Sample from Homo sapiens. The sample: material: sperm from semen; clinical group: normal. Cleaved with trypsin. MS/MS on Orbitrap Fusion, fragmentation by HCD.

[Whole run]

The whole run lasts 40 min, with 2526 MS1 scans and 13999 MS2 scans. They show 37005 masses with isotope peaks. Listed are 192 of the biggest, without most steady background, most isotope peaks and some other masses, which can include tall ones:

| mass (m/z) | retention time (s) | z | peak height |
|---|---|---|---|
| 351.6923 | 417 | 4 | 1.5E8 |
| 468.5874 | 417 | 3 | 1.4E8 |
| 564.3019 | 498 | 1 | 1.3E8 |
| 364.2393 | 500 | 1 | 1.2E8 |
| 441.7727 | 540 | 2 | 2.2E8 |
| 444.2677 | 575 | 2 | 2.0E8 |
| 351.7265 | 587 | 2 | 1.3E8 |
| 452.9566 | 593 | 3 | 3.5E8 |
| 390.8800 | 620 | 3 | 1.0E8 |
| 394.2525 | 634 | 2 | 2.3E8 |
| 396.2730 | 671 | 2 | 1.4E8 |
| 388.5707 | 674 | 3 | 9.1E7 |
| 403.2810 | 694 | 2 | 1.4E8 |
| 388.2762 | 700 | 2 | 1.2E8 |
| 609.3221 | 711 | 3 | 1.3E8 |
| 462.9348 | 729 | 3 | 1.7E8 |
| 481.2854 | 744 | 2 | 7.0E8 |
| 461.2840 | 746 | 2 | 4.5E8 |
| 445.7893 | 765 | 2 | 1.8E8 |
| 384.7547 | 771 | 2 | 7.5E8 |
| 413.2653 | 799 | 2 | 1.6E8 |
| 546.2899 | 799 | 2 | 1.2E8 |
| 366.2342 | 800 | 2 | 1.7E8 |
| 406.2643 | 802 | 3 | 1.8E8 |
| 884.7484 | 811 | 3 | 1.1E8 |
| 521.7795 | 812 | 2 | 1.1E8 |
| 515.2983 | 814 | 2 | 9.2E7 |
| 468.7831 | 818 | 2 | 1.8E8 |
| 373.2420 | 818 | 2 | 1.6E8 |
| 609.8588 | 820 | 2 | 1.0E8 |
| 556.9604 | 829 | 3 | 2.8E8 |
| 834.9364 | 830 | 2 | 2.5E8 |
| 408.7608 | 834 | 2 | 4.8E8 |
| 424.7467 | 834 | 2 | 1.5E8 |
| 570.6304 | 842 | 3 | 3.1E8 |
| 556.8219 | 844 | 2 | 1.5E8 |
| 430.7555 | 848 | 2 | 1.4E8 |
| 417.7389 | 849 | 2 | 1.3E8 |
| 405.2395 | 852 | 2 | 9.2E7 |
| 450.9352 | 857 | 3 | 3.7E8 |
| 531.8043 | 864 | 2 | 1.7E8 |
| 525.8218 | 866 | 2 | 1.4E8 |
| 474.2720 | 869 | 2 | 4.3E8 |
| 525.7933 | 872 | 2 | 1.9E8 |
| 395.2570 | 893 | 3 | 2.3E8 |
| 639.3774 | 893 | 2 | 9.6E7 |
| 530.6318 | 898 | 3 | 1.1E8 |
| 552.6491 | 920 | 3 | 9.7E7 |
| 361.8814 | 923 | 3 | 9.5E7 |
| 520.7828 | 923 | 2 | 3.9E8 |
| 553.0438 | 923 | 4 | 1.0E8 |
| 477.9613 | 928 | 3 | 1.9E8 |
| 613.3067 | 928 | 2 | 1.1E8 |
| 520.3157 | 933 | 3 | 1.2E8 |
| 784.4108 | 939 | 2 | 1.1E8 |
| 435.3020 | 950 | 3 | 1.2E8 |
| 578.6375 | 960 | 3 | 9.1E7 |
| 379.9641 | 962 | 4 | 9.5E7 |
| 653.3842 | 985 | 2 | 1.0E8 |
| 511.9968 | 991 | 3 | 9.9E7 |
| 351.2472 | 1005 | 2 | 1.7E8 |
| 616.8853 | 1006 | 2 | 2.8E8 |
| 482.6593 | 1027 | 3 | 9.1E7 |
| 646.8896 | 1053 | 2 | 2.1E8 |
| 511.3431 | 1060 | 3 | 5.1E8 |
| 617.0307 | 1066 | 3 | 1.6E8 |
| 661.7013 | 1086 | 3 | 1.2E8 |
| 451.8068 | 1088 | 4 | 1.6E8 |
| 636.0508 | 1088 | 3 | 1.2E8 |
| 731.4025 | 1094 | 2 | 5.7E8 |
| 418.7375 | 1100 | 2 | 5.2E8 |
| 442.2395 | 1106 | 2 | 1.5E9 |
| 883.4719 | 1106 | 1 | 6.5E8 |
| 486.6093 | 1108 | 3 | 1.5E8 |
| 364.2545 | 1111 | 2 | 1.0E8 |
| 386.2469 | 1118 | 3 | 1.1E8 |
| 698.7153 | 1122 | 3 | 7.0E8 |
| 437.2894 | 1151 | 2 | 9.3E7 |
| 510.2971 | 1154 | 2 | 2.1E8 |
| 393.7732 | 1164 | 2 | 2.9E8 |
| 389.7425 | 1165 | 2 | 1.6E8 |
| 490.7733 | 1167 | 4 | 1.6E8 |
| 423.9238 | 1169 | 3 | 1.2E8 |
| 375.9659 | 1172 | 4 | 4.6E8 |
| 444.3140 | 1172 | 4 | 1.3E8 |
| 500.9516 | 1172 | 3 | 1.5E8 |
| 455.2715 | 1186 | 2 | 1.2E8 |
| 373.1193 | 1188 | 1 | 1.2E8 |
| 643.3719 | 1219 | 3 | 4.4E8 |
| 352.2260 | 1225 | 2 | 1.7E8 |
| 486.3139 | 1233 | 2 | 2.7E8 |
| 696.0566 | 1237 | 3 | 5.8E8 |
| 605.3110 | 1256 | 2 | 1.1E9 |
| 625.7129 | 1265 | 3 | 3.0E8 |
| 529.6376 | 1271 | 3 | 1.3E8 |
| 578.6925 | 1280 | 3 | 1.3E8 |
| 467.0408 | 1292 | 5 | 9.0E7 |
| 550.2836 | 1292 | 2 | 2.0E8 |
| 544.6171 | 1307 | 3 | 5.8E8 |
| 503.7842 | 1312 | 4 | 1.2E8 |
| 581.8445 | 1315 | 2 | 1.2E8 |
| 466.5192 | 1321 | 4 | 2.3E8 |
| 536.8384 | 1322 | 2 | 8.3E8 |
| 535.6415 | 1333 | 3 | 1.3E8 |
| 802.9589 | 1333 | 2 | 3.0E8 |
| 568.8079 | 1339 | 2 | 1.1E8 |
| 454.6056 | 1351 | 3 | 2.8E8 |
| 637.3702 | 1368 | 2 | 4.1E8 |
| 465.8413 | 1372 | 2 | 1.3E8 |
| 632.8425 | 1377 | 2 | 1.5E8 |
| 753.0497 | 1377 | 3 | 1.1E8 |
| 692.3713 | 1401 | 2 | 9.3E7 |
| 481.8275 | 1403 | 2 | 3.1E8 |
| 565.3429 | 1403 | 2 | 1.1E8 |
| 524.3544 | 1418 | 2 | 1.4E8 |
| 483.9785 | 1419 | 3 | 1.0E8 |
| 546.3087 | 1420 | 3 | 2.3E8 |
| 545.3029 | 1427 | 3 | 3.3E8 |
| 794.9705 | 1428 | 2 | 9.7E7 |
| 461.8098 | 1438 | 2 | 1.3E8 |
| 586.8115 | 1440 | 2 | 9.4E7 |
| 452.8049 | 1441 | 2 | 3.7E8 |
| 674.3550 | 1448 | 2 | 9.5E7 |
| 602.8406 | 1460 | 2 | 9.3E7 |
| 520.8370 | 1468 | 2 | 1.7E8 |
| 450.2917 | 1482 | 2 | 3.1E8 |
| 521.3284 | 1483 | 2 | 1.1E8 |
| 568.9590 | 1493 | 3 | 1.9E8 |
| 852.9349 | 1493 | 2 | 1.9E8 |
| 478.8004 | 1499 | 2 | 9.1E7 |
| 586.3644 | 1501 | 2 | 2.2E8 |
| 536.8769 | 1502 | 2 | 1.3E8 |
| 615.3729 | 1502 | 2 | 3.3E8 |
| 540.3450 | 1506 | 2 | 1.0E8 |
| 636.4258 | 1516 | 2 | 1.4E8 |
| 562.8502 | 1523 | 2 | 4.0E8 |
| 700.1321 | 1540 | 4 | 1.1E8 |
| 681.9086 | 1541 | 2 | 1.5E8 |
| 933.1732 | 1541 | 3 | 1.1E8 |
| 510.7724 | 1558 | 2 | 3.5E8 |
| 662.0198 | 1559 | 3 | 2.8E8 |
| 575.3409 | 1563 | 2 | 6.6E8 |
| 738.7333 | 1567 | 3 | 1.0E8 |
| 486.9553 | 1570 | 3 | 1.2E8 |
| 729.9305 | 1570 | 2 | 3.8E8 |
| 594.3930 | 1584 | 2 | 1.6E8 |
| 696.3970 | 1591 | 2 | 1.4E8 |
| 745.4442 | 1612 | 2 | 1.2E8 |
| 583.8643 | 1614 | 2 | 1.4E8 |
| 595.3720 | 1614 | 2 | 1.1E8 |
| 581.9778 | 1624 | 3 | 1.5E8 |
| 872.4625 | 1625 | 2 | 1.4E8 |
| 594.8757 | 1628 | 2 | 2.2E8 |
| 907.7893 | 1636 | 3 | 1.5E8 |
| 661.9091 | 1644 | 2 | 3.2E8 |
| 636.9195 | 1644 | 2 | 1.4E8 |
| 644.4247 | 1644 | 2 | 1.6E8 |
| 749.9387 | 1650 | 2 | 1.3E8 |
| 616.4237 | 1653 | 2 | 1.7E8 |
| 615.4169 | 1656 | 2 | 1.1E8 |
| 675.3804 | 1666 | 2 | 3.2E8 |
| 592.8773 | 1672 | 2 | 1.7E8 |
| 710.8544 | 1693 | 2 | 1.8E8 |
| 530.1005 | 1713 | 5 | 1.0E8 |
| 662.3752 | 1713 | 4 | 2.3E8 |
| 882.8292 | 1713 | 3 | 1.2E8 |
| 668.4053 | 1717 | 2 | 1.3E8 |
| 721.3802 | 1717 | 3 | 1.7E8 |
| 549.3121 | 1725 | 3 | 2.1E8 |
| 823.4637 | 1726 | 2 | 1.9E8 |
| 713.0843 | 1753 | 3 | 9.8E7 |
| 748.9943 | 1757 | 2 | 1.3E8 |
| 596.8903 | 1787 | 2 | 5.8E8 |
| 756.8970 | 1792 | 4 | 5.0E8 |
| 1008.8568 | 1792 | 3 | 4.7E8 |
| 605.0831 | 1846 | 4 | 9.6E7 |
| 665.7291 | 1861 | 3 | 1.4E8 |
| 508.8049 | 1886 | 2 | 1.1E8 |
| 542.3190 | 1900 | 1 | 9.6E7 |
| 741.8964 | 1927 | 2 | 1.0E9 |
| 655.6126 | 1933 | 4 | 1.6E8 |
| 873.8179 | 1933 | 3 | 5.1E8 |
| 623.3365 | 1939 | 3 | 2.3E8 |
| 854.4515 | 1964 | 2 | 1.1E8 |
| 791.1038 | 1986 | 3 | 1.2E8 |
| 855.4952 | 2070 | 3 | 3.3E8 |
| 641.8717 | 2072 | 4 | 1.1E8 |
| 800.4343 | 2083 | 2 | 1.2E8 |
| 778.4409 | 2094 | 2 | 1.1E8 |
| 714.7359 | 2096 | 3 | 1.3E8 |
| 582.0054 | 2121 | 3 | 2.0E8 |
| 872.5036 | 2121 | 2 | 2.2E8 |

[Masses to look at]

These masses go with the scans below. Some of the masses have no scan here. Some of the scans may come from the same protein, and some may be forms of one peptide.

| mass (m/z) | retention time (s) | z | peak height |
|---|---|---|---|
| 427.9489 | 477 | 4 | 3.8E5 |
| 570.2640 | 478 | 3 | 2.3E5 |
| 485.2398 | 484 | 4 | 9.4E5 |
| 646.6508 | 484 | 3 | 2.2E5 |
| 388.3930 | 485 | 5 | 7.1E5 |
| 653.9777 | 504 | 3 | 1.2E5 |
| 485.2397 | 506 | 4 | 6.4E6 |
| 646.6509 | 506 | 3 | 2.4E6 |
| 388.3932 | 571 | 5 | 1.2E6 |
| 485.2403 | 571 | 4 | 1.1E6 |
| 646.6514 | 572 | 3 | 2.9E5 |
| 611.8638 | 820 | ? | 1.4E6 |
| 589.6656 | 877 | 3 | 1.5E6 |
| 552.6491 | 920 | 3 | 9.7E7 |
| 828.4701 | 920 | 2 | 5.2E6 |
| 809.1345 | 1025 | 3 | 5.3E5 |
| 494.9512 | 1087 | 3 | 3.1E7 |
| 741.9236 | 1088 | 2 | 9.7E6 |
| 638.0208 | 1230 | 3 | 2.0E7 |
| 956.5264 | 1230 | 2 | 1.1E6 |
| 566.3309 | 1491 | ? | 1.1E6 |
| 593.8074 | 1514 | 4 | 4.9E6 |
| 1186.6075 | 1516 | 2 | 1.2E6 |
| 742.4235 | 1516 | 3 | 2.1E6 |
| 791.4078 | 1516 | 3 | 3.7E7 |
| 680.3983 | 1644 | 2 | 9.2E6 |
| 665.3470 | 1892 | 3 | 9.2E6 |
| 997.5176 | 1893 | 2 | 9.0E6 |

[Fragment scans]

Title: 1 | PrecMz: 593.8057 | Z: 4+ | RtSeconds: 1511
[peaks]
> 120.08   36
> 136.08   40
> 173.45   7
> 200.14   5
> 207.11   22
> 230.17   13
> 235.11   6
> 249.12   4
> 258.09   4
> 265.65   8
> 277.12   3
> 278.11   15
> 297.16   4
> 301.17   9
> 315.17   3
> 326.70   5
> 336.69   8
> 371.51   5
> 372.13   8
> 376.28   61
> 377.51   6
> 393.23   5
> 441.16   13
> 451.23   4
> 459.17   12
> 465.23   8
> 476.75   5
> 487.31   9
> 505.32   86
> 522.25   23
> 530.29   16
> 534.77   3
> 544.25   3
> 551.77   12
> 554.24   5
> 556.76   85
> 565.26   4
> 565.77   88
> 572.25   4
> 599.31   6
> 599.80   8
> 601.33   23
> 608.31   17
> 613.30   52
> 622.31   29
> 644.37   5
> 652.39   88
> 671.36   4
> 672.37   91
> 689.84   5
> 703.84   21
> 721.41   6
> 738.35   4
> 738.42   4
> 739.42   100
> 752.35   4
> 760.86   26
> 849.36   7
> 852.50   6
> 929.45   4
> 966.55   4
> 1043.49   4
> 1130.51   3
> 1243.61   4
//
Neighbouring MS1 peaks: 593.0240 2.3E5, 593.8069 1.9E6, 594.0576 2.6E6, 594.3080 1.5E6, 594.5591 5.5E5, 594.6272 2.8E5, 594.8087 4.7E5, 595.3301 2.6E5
Interpreted peaks: 376.28 y1, 505.32 y2, 652.39 y3, 326.70 y3++, 739.42 y4, 852.50 y5, 966.55 y6, 393.23 b1, 530.29 b2, 265.65 b2++, 601.33 b3, 301.17 b3++, 672.37 b4, 336.69 b4++, 929.45 b6, 465.23 b6++, 1043.49 b7, 522.25 b7++, 565.77 b8++, 1243.61 b9, 622.31 b9++, 703.84 b10++, 760.86 b11++, 487.31 y2-H2O, 721.41 y4-H2O, 556.76 b8-H2O++, 613.30 b9-H2O++, 752.35 b11-NH3++, 644.37 a4, 207.11 int SF-CO, 235.11 int SF, 249.12 int FE-CO, 258.09 int PC[+57.0215], 277.12 int FE, 278.11 int YN, 297.16 int NSI-H2O, 315.17 int NSI, 372.13 int PC[+57.0215]N, 459.17 int PC[+57.0215]NS, 572.25 int PC[+57.0215]NSI, 120.08 Imm-F, 136.08 Imm-Y, 230.17 cleaved tag
First choice: [+229.1629]-YHAAPC[+57.0215]NSIYNISFEK[+229.1629]
Est. probability: 99%

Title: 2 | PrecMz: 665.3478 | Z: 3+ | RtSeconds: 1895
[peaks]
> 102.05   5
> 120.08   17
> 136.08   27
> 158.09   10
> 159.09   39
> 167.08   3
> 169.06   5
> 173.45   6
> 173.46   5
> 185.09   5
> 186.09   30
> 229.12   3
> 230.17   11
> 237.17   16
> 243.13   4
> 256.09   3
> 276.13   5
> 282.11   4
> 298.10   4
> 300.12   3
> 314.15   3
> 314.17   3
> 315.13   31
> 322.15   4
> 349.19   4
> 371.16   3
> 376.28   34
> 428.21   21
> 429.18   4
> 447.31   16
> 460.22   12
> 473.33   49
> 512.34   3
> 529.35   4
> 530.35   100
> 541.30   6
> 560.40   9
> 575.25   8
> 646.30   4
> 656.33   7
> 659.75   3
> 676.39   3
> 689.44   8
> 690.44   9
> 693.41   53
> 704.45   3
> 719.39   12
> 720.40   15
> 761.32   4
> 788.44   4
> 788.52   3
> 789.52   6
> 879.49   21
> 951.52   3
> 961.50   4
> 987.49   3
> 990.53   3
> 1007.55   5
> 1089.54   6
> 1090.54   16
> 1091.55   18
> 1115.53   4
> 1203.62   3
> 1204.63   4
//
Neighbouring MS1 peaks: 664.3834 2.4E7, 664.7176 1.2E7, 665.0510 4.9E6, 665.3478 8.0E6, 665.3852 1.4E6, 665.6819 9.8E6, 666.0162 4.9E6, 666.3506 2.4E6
Interpreted peaks: 376.28 y1, 473.33 y2, 237.17 y2++, 530.35 y3, 693.41 y4, 879.49 y5, 1007.55 y6, 186.09 b2, 315.13 b3, 428.21 b4, 541.30 b5, 656.33 b6, 987.49 b9, 1115.53 b10, 512.34 y3-H2O, 676.39 y4-NH3, 990.53 y6-NH3, 169.06 b2-NH3, 298.10 b3-NH3, 158.09 a2, 167.08 int PS-H2O, 185.09 int PS, 229.12 int ID, 243.13 int EL, 276.13 int FQ, 282.11 int DPS-H2O, 300.12 int DPS, 314.17 int AEL, 460.22 int PSFQ, 646.30 int PSFQW, 102.05 Imm-E, 120.08 Imm-F, 136.08 Imm-Y, 159.09 Imm-W, 230.17 cleaved tag
First choice: NAELIDPSFQWYGPK[+229.1629]
Est. probability: 99%

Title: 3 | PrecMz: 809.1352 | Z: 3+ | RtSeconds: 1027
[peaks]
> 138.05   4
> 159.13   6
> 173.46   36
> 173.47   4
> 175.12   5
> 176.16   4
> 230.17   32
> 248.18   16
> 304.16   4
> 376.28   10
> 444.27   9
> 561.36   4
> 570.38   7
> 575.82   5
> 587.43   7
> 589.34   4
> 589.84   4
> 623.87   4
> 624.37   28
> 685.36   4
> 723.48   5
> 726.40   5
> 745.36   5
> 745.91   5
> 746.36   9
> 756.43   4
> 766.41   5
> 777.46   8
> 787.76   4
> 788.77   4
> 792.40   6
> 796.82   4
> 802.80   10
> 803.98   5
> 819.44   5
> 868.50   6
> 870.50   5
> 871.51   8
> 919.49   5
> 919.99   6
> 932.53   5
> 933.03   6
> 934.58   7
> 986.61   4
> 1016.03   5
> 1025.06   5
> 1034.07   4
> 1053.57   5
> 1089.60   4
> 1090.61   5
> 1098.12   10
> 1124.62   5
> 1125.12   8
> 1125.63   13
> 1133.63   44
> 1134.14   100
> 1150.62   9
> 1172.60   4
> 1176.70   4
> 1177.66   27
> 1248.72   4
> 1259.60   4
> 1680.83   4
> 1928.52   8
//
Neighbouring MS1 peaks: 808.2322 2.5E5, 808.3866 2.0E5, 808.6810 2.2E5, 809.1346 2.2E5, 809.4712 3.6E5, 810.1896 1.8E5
Interpreted peaks: 376.28 y1, 561.36 y3, 819.44 y5, 1176.70 y6, 624.37 y7++, 745.91 y9++, 919.49 y12++, 587.43 b1, 934.58 b4, 1177.66 b6, 589.34 b6++, 932.53 b10++, 1025.06 b12++, 802.80 prec-H2O+++, 230.17 cleaved tag, 589.84 b6++ iso1, 919.99 y12++ iso1, 933.03 b10++ iso1
First choice: [+229.1629]-K[+229.1629]FAEQDAK[+229.1629]EEANK[+229.1629] isolated at M+1
Est. probability: 99%

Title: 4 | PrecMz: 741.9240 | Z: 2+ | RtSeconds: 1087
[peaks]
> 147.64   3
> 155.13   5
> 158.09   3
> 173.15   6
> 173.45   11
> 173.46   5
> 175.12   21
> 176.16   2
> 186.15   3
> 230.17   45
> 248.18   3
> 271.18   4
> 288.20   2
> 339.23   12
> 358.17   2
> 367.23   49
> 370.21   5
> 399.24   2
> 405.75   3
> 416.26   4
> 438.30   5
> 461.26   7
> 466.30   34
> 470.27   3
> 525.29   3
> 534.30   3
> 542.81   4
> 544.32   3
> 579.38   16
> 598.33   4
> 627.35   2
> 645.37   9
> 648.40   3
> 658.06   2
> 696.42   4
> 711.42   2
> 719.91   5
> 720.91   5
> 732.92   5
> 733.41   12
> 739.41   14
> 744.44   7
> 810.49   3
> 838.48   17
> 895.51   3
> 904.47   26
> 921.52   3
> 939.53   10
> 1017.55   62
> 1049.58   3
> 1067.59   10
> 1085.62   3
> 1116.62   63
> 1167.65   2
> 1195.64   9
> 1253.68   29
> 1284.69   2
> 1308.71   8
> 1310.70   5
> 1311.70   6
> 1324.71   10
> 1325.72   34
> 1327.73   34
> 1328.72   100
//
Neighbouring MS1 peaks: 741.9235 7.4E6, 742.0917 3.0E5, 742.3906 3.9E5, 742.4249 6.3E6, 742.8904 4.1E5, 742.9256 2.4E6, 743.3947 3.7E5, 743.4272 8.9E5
Interpreted peaks: 175.12 y1, 288.20 y2, 416.26 y3, 544.32 y4, 645.37 y5, 744.44 y6, 904.47 y7, 1017.55 y8, 1116.62 y9, 367.23 b1, 466.30 b2, 579.38 b3, 739.41 b4, 838.48 b5, 939.53 b6, 470.27 b6++, 1067.59 b7, 534.30 b7++, 1195.64 b8, 598.33 b8++, 158.09 y1-NH3, 271.18 y2-NH3, 399.24 y3-NH3, 921.52 b6-H2O, 461.26 b6-H2O++, 1049.58 b7-H2O, 525.29 b7-H2O++, 339.23 a1, 438.30 a2, 711.42 a4, 810.49 a5, 1167.65 a8, 732.92 prec-H2O++, 733.41 prec-NH3++, 358.17 int TQQ, 370.21 int QQL, 230.17 cleaved tag
First choice: [+229.1629]-HVLC[+57.0215]VTQQLR
Est. probability: 99%

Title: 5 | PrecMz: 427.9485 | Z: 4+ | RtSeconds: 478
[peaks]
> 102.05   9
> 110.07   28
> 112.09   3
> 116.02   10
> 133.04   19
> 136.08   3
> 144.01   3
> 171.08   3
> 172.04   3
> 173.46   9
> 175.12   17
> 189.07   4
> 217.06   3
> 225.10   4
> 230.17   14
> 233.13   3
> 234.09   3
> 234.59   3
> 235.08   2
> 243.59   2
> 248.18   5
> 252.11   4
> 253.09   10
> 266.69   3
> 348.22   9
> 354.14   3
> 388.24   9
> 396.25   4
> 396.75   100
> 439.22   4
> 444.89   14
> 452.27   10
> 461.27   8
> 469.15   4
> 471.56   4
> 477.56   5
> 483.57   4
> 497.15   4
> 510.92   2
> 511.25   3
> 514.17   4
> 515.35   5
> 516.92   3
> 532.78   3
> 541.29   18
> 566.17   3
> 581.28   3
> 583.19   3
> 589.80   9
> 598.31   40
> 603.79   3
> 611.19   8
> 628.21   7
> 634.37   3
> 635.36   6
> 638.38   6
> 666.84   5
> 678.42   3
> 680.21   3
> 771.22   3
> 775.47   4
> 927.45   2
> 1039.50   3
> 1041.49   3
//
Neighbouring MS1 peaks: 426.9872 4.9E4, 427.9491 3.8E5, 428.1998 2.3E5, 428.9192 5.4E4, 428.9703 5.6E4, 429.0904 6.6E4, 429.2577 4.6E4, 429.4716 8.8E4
Interpreted peaks: 175.12 y1, 266.69 y2++, 348.22 y3++, 396.75 y4++, 461.27 y5++, 541.29 y6++, 598.31 y7++, 666.84 y8++, 444.89 y8+++, 516.92 y10+++, 514.17 b4, 628.21 b5, 515.35 y2-NH3, 678.42 y3-NH3, 775.47 y4-NH3, 388.24 y4-NH3++, 452.27 y5-H2O++, 532.78 y6-NH3++, 589.80 y7-NH3++, 611.19 b5-NH3, 771.22 b6-NH3, 133.04 a1, 234.09 a2, 225.10 int DH-CO, 252.11 int HN, 253.09 int DH, 354.14 int TDH, 102.05 Imm-E, 110.07 Imm-H, 112.09 Imm-R-NH3, 136.08 Imm-Y, 230.17 cleaved tag
First choice: C[+57.0215]TDHNC[+57.0215]EPYK[+229.1629]R
Est. probability: 99%

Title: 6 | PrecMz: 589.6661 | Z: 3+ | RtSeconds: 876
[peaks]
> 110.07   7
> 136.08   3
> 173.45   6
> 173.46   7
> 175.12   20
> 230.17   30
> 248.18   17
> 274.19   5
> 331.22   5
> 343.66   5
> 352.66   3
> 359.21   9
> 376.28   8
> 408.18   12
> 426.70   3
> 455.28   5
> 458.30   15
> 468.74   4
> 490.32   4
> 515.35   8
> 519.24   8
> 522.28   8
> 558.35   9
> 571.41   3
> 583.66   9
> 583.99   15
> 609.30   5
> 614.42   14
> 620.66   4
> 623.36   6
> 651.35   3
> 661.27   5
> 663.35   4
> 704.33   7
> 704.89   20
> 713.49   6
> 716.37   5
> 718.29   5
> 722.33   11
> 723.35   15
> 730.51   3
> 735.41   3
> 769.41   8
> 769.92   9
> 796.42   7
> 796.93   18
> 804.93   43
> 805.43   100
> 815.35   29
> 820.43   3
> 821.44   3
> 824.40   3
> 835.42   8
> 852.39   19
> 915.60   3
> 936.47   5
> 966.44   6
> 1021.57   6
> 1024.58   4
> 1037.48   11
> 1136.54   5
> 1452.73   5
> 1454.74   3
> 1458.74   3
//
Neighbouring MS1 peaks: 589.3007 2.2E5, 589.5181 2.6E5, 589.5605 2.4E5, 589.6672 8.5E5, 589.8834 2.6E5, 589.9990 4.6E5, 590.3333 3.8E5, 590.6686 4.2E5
Interpreted peaks: 175.12 y1, 730.51 y4, 915.60 y6, 458.30 y6++, 623.36 y9++, 704.89 y10++, 359.21 b1, 522.28 b2, 609.30 b3, 723.35 b4, 852.39 b5, 966.44 b6, 1037.48 b7, 1136.54 b8, 515.35 y2-NH3, 614.42 y3-NH3, 713.49 y4-NH3, 331.22 a1, 824.40 a5, 583.66 prec-H2O+++, 583.99 prec-NH3+++, 136.08 Imm-Y, 230.17 cleaved tag
First choice: [+229.1629]-EYSNENAVVK[+229.1629]R
Est. probability: 99%

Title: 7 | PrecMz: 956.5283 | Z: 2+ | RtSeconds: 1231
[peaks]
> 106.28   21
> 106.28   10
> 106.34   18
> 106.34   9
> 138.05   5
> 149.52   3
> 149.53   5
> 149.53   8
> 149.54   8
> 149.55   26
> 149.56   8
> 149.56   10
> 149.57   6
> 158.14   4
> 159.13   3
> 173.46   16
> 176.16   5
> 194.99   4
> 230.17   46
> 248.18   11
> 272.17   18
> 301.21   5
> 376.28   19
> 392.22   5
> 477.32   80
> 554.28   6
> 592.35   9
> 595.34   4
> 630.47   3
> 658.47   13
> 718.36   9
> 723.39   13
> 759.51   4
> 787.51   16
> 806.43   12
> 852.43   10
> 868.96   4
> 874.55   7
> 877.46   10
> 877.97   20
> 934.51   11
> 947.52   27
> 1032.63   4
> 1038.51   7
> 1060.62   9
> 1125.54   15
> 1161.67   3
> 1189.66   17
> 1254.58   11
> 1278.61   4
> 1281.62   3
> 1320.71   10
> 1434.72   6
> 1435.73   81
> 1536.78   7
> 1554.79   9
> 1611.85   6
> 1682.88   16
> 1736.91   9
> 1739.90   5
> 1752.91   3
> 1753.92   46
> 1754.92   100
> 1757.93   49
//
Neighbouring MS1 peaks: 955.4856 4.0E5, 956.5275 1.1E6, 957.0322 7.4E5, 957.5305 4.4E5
Interpreted peaks: 376.28 y1, 477.32 y2, 592.35 y3, 723.39 y4, 852.43 y5, 1038.51 y6, 1125.54 y7, 1254.58 y8, 1611.85 y9, 806.43 y9++, 301.21 b1, 658.47 b2, 787.51 b3, 874.55 b4, 1060.62 b5, 1189.66 b6, 595.34 b6++, 1320.71 b7, 1435.73 b8, 718.36 b8++, 1536.78 b9, 554.28 y7-H2O++, 630.47 a2, 759.51 a3, 1032.63 a5, 1161.67 a6, 947.52 prec-H2O++, 230.17 cleaved tag
First choice: [+229.1629]-AK[+229.1629]ESWEMDTK[+229.1629]
Est. probability: 99%

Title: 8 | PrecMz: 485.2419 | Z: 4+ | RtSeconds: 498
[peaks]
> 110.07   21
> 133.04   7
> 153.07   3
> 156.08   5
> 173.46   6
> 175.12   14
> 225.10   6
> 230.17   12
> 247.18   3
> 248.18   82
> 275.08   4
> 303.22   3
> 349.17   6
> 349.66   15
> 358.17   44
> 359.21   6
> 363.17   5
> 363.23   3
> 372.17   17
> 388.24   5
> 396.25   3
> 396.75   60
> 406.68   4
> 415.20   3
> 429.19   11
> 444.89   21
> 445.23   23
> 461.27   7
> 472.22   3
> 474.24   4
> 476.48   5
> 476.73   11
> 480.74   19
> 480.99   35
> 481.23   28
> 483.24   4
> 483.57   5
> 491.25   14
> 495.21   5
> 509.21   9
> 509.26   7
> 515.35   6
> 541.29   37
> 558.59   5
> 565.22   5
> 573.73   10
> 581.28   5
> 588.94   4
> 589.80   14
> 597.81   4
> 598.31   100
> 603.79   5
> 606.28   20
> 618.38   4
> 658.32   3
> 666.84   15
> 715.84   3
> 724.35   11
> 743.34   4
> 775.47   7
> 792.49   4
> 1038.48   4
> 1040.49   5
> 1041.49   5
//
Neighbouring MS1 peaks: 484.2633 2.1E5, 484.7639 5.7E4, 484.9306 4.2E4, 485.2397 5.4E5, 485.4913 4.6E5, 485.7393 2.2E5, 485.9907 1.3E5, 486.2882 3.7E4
Against scan 5, this peptide measures about 229.17 Da heavier. Recurring here: that scan's y1, y4++, y5++, y6++, y7++, y8++ and y8+++. Shifted by that mass: scan 5's b4 to 743.34.
Interpreted peaks: 175.12 y1, 792.49 y4, 396.75 y4++, 461.27 y5++, 541.29 y6++, 598.31 y7++, 666.84 y8++, 444.89 y8+++, 724.35 y9++, 483.24 y9+++, 491.25 b2, 606.28 b3, 743.34 b4, 372.17 b4++, 429.19 b5++, 509.21 b6++, 573.73 b7++, 515.35 y2-NH3, 775.47 y4-NH3, 388.24 y4-NH3++, 589.80 y7-NH3++, 658.32 y8-NH3++, 715.84 y9-NH3++, 363.17 b4-H2O++, 565.22 b7-NH3++, 480.74 prec-H2O++++, 480.99 prec-NH3++++, 275.08 int NC[+57.0215], 618.38 int PYK[+229.1629], 110.07 Imm-H, 133.04 Imm-C(cam), 230.17 cleaved tag, 445.23 y8+++ iso1, 481.23 prec-NH3++++ iso1, 483.57 y9+++ iso1
First choice: [+229.1629]-C[+57.0215]TDHNC[+57.0215]EPYK[+229.1629]R
Est. probability: 99%

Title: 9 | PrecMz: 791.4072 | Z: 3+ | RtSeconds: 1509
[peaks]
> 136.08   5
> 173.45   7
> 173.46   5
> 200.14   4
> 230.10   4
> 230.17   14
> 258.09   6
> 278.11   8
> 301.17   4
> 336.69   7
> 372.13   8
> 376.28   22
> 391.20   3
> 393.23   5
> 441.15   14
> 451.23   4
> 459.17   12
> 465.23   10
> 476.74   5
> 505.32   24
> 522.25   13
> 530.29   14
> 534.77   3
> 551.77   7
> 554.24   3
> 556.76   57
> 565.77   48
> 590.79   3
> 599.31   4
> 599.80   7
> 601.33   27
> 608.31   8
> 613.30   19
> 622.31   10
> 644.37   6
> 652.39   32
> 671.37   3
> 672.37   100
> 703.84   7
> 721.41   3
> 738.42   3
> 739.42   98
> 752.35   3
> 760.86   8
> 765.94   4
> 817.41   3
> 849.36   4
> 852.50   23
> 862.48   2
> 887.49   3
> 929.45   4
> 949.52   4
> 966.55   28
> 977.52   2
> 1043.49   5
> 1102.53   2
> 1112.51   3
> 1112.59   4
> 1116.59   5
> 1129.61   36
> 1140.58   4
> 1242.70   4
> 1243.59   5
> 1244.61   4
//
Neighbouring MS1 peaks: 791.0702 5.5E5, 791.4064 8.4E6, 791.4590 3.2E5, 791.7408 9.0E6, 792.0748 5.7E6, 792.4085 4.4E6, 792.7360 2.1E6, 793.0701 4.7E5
The same neutral mass as scan 1, at another charge and at about the same time. The peaks in common include that scan's b10++, b11++, y1, y2, y3, y4, y5 and y6.
Interpreted peaks: 376.28 y1, 505.32 y2, 652.39 y3, 739.42 y4, 852.50 y5, 966.55 y6, 1129.61 y7, 1242.70 y8, 393.23 b1, 530.29 b2, 601.33 b3, 301.17 b3++, 672.37 b4, 336.69 b4++, 929.45 b6, 465.23 b6++, 1043.49 b7, 522.25 b7++, 565.77 b8++, 622.31 b9++, 703.84 b10++, 760.86 b11++, 817.41 b12++, 721.41 y4-H2O, 949.52 y6-NH3, 1112.59 y7-NH3, 1112.51 b8-H2O, 556.76 b8-H2O++, 613.30 b9-H2O++, 752.35 b11-NH3++, 644.37 a4, 230.10 int PC[+57.0215]-CO, 258.09 int PC[+57.0215], 278.11 int YN, 372.13 int PC[+57.0215]N, 391.20 int IYN, 459.17 int PC[+57.0215]NS, 136.08 Imm-Y, 230.17 cleaved tag
First choice: [+229.1629]-YHAAPC[+57.0215]NSIYNISFEK[+229.1629]
Est. probability: 99%

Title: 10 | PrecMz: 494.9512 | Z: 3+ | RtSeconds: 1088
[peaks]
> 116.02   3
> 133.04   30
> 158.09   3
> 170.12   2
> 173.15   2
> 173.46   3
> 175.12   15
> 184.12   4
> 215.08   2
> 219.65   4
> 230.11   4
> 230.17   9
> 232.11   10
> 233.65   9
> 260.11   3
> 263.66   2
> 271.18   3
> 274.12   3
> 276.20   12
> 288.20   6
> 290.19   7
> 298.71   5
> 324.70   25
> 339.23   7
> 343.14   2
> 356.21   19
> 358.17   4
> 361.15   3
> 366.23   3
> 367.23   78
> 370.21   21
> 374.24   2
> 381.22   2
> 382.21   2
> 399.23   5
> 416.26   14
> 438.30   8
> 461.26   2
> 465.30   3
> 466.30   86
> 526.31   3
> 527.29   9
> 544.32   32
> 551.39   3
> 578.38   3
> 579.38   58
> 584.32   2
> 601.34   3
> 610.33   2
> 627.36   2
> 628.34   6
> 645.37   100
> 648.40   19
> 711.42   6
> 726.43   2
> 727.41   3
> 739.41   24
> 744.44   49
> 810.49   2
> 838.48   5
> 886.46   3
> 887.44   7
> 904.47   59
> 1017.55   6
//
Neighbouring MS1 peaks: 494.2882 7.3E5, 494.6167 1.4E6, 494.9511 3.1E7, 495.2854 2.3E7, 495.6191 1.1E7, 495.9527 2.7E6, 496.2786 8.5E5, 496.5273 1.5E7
Same neutral mass as scan 4, in a different charge state and at about the same time. The peaks in common include scan 4's y1, y2, y3, y4, y5, y6, y7 and y8.
Interpreted peaks: 175.12 y1, 288.20 y2, 416.26 y3, 544.32 y4, 645.37 y5, 744.44 y6, 904.47 y7, 1017.55 y8, 367.23 b1, 184.12 b1++, 466.30 b2, 233.65 b2++, 579.38 b3, 290.19 b3++, 739.41 b4, 370.21 b4++, 838.48 b5, 158.09 y1-NH3, 271.18 y2-NH3, 399.23 y3-NH3, 526.31 y4-H2O, 527.29 y4-NH3, 627.36 y5-H2O, 628.34 y5-NH3, 726.43 y6-H2O, 727.41 y6-NH3, 886.46 y7-H2O, 887.44 y7-NH3, 461.26 b6-H2O++, 339.23 a1, 438.30 a2, 551.39 a3, 711.42 a4, 810.49 a5, 230.11 int TQ, 232.11 int C[+57.0215]V-CO, 260.11 int C[+57.0215]V, 274.12 int LC[+57.0215], 343.14 int C[+57.0215]VT-H2O, 358.17 int TQQ, 361.15 int C[+57.0215]VT, 133.04 Imm-C(cam), 230.17 cleaved tag
First choice: [+229.1629]-HVLC[+57.0215]VTQQLR
Est. probability: 99%

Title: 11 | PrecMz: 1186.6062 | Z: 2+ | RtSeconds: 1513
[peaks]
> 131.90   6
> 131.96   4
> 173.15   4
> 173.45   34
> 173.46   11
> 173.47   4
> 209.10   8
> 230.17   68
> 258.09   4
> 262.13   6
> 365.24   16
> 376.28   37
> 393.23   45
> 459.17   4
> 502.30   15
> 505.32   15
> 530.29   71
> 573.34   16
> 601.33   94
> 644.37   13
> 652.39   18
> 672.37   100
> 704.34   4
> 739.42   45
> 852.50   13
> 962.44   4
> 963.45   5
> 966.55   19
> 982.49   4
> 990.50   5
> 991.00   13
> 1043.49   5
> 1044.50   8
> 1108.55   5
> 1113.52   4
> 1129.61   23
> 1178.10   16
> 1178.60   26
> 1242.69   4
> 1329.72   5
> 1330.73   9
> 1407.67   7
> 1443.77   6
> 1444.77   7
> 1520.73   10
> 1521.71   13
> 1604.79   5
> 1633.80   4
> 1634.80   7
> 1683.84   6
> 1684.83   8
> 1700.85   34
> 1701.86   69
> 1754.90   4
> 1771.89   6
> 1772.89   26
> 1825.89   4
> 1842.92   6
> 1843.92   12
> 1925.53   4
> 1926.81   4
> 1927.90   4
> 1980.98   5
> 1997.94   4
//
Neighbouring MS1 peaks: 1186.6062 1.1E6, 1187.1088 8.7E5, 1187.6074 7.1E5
The same neutral mass as scan 9, at another charge and at about the same time. Shared peaks include that scan's y1, y2, y3, y4, y5, y6, y7 and y8.
Interpreted peaks: 376.28 y1, 505.32 y2, 652.39 y3, 739.42 y4, 852.50 y5, 966.55 y6, 1129.61 y7, 1242.69 y8, 1329.72 y9, 1443.77 y10, 1700.85 y12, 1771.89 y13, 1842.92 y14, 990.50 y15++, 393.23 b1, 530.29 b2, 601.33 b3, 672.37 b4, 1043.49 b7, 1520.73 b11, 1633.80 b12, 1683.84 y12-NH3, 1825.89 y14-NH3, 365.24 a1, 502.30 a2, 573.34 a3, 644.37 a4, 1178.10 prec-NH3++, 209.10 int HA, 258.09 int PC[+57.0215], 459.17 int PC[+57.0215]NS, 230.17 cleaved tag, 1178.60 prec-NH3++ iso1, 1444.77 y10 iso1, 1634.80 b12 iso1, 1684.83 y12-NH3 iso1, 1843.92 y14 iso1
First choice: [+229.1629]-YHAAPC[+57.0215]NSIYNISFEK[+229.1629]
Est. probability: 99%

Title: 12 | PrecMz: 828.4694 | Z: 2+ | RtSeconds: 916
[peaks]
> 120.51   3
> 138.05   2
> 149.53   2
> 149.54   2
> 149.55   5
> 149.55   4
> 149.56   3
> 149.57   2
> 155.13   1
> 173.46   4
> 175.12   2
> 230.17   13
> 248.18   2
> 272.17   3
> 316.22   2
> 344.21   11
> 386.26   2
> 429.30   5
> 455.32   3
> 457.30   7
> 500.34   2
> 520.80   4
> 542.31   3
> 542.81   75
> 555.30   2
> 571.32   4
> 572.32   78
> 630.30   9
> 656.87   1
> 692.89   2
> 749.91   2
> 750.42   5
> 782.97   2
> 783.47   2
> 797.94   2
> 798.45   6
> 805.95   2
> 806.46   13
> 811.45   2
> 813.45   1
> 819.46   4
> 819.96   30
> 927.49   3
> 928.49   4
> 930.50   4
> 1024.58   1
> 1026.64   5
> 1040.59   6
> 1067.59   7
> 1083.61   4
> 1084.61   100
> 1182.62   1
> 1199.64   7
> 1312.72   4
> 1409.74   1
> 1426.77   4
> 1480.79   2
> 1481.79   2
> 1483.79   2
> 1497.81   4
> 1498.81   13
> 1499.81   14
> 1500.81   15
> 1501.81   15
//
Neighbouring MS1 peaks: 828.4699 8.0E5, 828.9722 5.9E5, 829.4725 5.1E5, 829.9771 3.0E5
Interpreted peaks: 175.12 y1, 272.17 y2, 630.30 y5, 1084.61 y7, 542.81 y7++, 1199.64 y8, 1312.72 y9, 656.87 y9++, 344.21 b1, 457.30 b2, 572.32 b3, 1026.64 b5, 692.89 b8++, 1067.59 y7-NH3, 1182.62 y8-NH3, 555.30 b3-NH3, 316.22 a1, 429.30 a2, 819.46 prec-H2O++, 819.96 prec-NH3++, 455.32 int PK[+229.1629], 813.45 int PK[+229.1629]PC[+57.0215]T, 230.17 cleaved tag
First choice: [+229.1629]-NIDPK[+229.1629]PC[+57.0215]TPR
Est. probability: 99%

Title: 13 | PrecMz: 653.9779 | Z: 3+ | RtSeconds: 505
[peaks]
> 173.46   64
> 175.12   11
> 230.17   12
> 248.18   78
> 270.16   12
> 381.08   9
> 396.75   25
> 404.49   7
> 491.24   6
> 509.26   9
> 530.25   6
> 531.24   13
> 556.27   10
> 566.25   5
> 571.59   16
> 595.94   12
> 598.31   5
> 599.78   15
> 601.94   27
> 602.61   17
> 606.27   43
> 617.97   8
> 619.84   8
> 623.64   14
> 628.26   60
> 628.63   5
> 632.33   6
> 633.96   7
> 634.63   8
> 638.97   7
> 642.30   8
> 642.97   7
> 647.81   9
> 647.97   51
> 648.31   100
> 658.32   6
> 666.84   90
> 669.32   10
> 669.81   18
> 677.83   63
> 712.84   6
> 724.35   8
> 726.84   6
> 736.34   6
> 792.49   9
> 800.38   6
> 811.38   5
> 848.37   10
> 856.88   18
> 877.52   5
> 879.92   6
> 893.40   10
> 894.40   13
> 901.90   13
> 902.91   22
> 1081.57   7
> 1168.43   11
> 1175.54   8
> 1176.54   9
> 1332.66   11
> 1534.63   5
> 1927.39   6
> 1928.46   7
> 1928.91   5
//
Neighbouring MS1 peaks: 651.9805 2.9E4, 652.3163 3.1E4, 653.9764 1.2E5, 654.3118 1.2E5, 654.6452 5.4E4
Relative to scan 8, this peptide measures about 21.97 Da heavier. Shared peaks include scan 8's b2, y1, y4, y4++, y7++ and y8++. Shifted by that mass: that scan's b3 to 628.26.
Interpreted peaks: 175.12 y1, 792.49 y4, 396.75 y4++, 1081.57 y6, 598.31 y7++, 1332.66 y8, 666.84 y8++, 491.24 b2, 628.26 b3, 1168.43 b7, 893.40 b10++, 658.32 y8-NH3++, 726.84 y9-NH3++, 647.97 prec-H2O+++, 648.31 prec-NH3+++, 230.17 cleaved tag
First choice: [+229.1629]-C[+57.0215]TDHNC[+57.0215]EPYK[+229.1629]R, carrying a sodium ion in place of a proton (+21.982 Da) at an undetermined site
Est. probability: 90%

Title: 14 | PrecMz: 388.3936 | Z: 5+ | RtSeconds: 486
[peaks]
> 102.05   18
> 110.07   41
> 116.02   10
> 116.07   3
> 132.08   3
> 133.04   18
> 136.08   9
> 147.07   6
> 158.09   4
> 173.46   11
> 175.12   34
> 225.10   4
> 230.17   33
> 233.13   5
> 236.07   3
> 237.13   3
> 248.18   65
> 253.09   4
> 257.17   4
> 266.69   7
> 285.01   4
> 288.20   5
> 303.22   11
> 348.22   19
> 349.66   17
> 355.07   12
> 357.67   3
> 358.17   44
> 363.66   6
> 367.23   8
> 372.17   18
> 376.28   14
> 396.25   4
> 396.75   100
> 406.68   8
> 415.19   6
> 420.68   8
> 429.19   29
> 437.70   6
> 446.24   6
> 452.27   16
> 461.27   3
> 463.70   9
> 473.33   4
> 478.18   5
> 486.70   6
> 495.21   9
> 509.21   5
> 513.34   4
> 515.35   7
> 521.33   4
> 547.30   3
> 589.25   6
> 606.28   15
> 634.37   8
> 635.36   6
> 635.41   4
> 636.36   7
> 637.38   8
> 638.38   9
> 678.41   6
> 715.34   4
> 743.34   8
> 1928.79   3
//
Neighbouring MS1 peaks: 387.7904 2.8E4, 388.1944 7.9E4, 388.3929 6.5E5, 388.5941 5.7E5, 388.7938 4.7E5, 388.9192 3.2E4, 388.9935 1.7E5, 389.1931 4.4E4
The same neutral mass as scan 8, in a different charge state and at about the same time. Shared peaks include scan 8's b3, b4, b4++, b5++, b6++, y1, y4++ and y5++.
Interpreted peaks: 175.12 y1, 266.69 y2++, 348.22 y3++, 396.75 y4++, 461.27 y5++, 606.28 b3, 743.34 b4, 372.17 b4++, 429.19 b5++, 509.21 b6++, 158.09 y1-NH3, 515.35 y2-NH3, 678.41 y3-NH3, 452.27 y5-H2O++, 715.34 y9-H2O++, 420.68 b5-NH3++, 225.10 int DH-CO, 253.09 int DH, 521.33 int YK[+229.1629], 102.05 Imm-E, 110.07 Imm-H, 133.04 Imm-C(cam), 136.08 Imm-Y, 230.17 cleaved tag
First choice: [+229.1629]-C[+57.0215]TDHNC[+57.0215]EPYK[+229.1629]R
Est. probability: 99%

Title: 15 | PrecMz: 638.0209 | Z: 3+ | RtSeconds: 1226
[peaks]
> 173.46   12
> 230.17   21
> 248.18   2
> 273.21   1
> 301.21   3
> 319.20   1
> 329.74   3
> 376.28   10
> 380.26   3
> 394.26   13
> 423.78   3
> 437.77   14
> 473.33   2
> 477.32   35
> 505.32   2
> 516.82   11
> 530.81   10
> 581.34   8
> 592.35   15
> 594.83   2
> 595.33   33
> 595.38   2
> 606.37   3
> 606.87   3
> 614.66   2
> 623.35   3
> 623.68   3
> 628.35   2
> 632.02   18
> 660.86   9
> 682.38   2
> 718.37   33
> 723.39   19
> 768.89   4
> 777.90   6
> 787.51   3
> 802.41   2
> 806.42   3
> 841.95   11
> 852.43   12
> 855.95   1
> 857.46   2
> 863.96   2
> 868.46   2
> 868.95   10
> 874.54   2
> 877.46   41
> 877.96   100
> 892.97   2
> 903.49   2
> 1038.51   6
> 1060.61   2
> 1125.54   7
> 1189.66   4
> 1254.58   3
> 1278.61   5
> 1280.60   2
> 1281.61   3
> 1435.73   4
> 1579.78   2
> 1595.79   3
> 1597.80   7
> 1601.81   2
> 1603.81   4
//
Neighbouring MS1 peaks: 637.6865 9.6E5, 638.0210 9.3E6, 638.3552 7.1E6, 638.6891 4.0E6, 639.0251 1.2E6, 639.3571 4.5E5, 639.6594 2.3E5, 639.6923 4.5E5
The same neutral mass as scan 7, in a different charge state and at about the same time. The peaks in common include that scan's y2, y3, y4, y5, y6, y7, y8 and y9++.
Interpreted peaks: 376.28 y1, 477.32 y2, 592.35 y3, 723.39 y4, 852.43 y5, 1038.51 y6, 1125.54 y7, 1254.58 y8, 806.42 y9++, 301.21 b1, 329.74 b2++, 787.51 b3, 394.26 b3++, 874.54 b4, 437.77 b4++, 1060.61 b5, 530.81 b5++, 1189.66 b6, 595.33 b6++, 660.86 b7++, 1435.73 b8, 718.37 b8++, 768.89 b9++, 273.21 a1, 632.02 prec-H2O+++, 230.17 cleaved tag
First choice: [+229.1629]-AK[+229.1629]ESWEMDTK[+229.1629]
Est. probability: 99%

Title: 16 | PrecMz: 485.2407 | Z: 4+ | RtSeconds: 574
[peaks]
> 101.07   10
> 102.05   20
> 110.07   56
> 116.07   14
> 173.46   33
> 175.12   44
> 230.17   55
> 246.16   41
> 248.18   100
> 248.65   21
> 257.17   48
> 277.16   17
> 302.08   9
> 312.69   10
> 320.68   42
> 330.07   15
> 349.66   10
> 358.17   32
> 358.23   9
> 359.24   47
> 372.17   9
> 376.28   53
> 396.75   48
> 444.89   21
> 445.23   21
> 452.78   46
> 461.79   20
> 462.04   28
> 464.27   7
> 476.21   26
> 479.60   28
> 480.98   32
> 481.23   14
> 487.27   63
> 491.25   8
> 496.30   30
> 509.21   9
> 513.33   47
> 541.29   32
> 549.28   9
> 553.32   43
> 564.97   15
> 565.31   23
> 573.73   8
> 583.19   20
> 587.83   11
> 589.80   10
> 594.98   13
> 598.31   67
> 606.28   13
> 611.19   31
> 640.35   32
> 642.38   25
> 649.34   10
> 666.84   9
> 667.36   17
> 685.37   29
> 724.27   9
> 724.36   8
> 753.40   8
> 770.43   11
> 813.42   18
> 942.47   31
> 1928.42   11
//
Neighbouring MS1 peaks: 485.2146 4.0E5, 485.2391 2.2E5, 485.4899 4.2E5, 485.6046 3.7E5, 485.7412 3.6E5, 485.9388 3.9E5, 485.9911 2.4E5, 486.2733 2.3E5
Same neutral mass as scan 14, at another charge. Recurring here: scan 14's b3, b4++, b6++, y1 and y4++.
Interpreted peaks: 175.12 y1, 396.75 y4++, 541.29 y6++, 598.31 y7++, 666.84 y8++, 444.89 y8+++, 724.36 y9++, 491.25 b2, 606.28 b3, 372.17 b4++, 509.21 b6++, 573.73 b7++, 589.80 y7-NH3++, 480.98 prec-NH3++++, 102.05 Imm-E, 110.07 Imm-H, 230.17 cleaved tag, 445.23 y8+++ iso1, 481.23 prec-NH3++++ iso1
First choice: [+229.1629]-C[+57.0215]TDHNC[+57.0215]EPYK[+229.1629]R
Est. probability: 99%
Likely interfering peptide: [+229.1629]-QEPTQEHK[+229.1629] (3+), giving 376.28 y1, 487.27 b2, 513.33 y2, 642.38 y3, 685.37 b4, 770.43 y4, 942.47 b6

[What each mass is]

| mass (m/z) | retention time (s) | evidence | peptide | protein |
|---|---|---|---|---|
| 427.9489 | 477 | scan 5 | C[+57.0215]TDHNC[+57.0215]EPYK[+229.1629]R | ZPBP |
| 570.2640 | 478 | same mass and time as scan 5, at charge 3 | C[+57.0215]TDHNC[+57.0215]EPYK[+229.1629]R | ZPBP |
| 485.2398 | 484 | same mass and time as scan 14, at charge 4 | [+229.1629]-C[+57.0215]TDHNC[+57.0215]EPYK[+229.1629]R | ZPBP |
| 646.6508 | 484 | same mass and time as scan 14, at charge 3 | [+229.1629]-C[+57.0215]TDHNC[+57.0215]EPYK[+229.1629]R | ZPBP |
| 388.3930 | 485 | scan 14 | [+229.1629]-C[+57.0215]TDHNC[+57.0215]EPYK[+229.1629]R | ZPBP |
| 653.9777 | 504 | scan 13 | [+229.1629]-C[+57.0215]TDHNC[+57.0215]EPYK[+229.1629]R and a sodium ion in place of a proton (+21.982 Da), position not fixed by the fragments | ZPBP |
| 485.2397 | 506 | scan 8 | [+229.1629]-C[+57.0215]TDHNC[+57.0215]EPYK[+229.1629]R | ZPBP |
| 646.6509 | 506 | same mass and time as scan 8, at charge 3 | [+229.1629]-C[+57.0215]TDHNC[+57.0215]EPYK[+229.1629]R | ZPBP |
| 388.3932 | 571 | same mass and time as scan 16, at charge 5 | [+229.1629]-C[+57.0215]TDHNC[+57.0215]EPYK[+229.1629]R | ZPBP |
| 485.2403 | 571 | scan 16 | [+229.1629]-C[+57.0215]TDHNC[+57.0215]EPYK[+229.1629]R | ZPBP |
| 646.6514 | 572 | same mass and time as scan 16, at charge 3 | [+229.1629]-C[+57.0215]TDHNC[+57.0215]EPYK[+229.1629]R | ZPBP |
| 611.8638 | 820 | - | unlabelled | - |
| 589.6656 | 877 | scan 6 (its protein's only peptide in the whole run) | [+229.1629]-EYSNENAVVK[+229.1629]R | RIPK1 (rests on one peptide) |
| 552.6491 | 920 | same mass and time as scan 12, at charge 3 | [+229.1629]-NIDPK[+229.1629]PC[+57.0215]TPR | DAZAP1 |
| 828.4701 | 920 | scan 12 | [+229.1629]-NIDPK[+229.1629]PC[+57.0215]TPR | DAZAP1 |
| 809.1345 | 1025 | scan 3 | [+229.1629]-K[+229.1629]FAEQDAK[+229.1629]EEANK[+229.1629] isolated at M+1 | FKBP5 |
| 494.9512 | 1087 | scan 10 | [+229.1629]-HVLC[+57.0215]VTQQLR | ZPBP |
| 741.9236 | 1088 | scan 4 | [+229.1629]-HVLC[+57.0215]VTQQLR | ZPBP |
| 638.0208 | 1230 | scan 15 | [+229.1629]-AK[+229.1629]ESWEMDTK[+229.1629] | FKBP5 |
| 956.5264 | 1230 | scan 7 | [+229.1629]-AK[+229.1629]ESWEMDTK[+229.1629] | FKBP5 |
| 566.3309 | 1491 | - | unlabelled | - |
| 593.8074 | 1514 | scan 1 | [+229.1629]-YHAAPC[+57.0215]NSIYNISFEK[+229.1629] | ZPBP |
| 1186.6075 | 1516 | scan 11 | [+229.1629]-YHAAPC[+57.0215]NSIYNISFEK[+229.1629] | ZPBP |
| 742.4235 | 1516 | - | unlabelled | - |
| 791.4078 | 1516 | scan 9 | [+229.1629]-YHAAPC[+57.0215]NSIYNISFEK[+229.1629] | ZPBP |
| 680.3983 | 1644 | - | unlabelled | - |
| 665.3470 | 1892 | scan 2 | NAELIDPSFQWYGPK[+229.1629] | ZPBP |
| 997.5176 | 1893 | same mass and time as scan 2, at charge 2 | NAELIDPSFQWYGPK[+229.1629] | ZPBP |

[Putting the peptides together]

- Scans 1, 2, 4, 5, 8, 9, 10, 11, 13, 14 and 16: 4 peptides of Zona pellucida-binding protein 1 (ZPBP, Q9BS86). These scans cover residues 82-106, 177-192 and 248-258 of its 351 residues.
- Scans 3, 7 and 15: 2 peptides of Peptidyl-prolyl cis-trans isomerase FKBP5 (FKBP5, Q13451). These scans cover residues 253-262 and 415-427 of its 457 residues.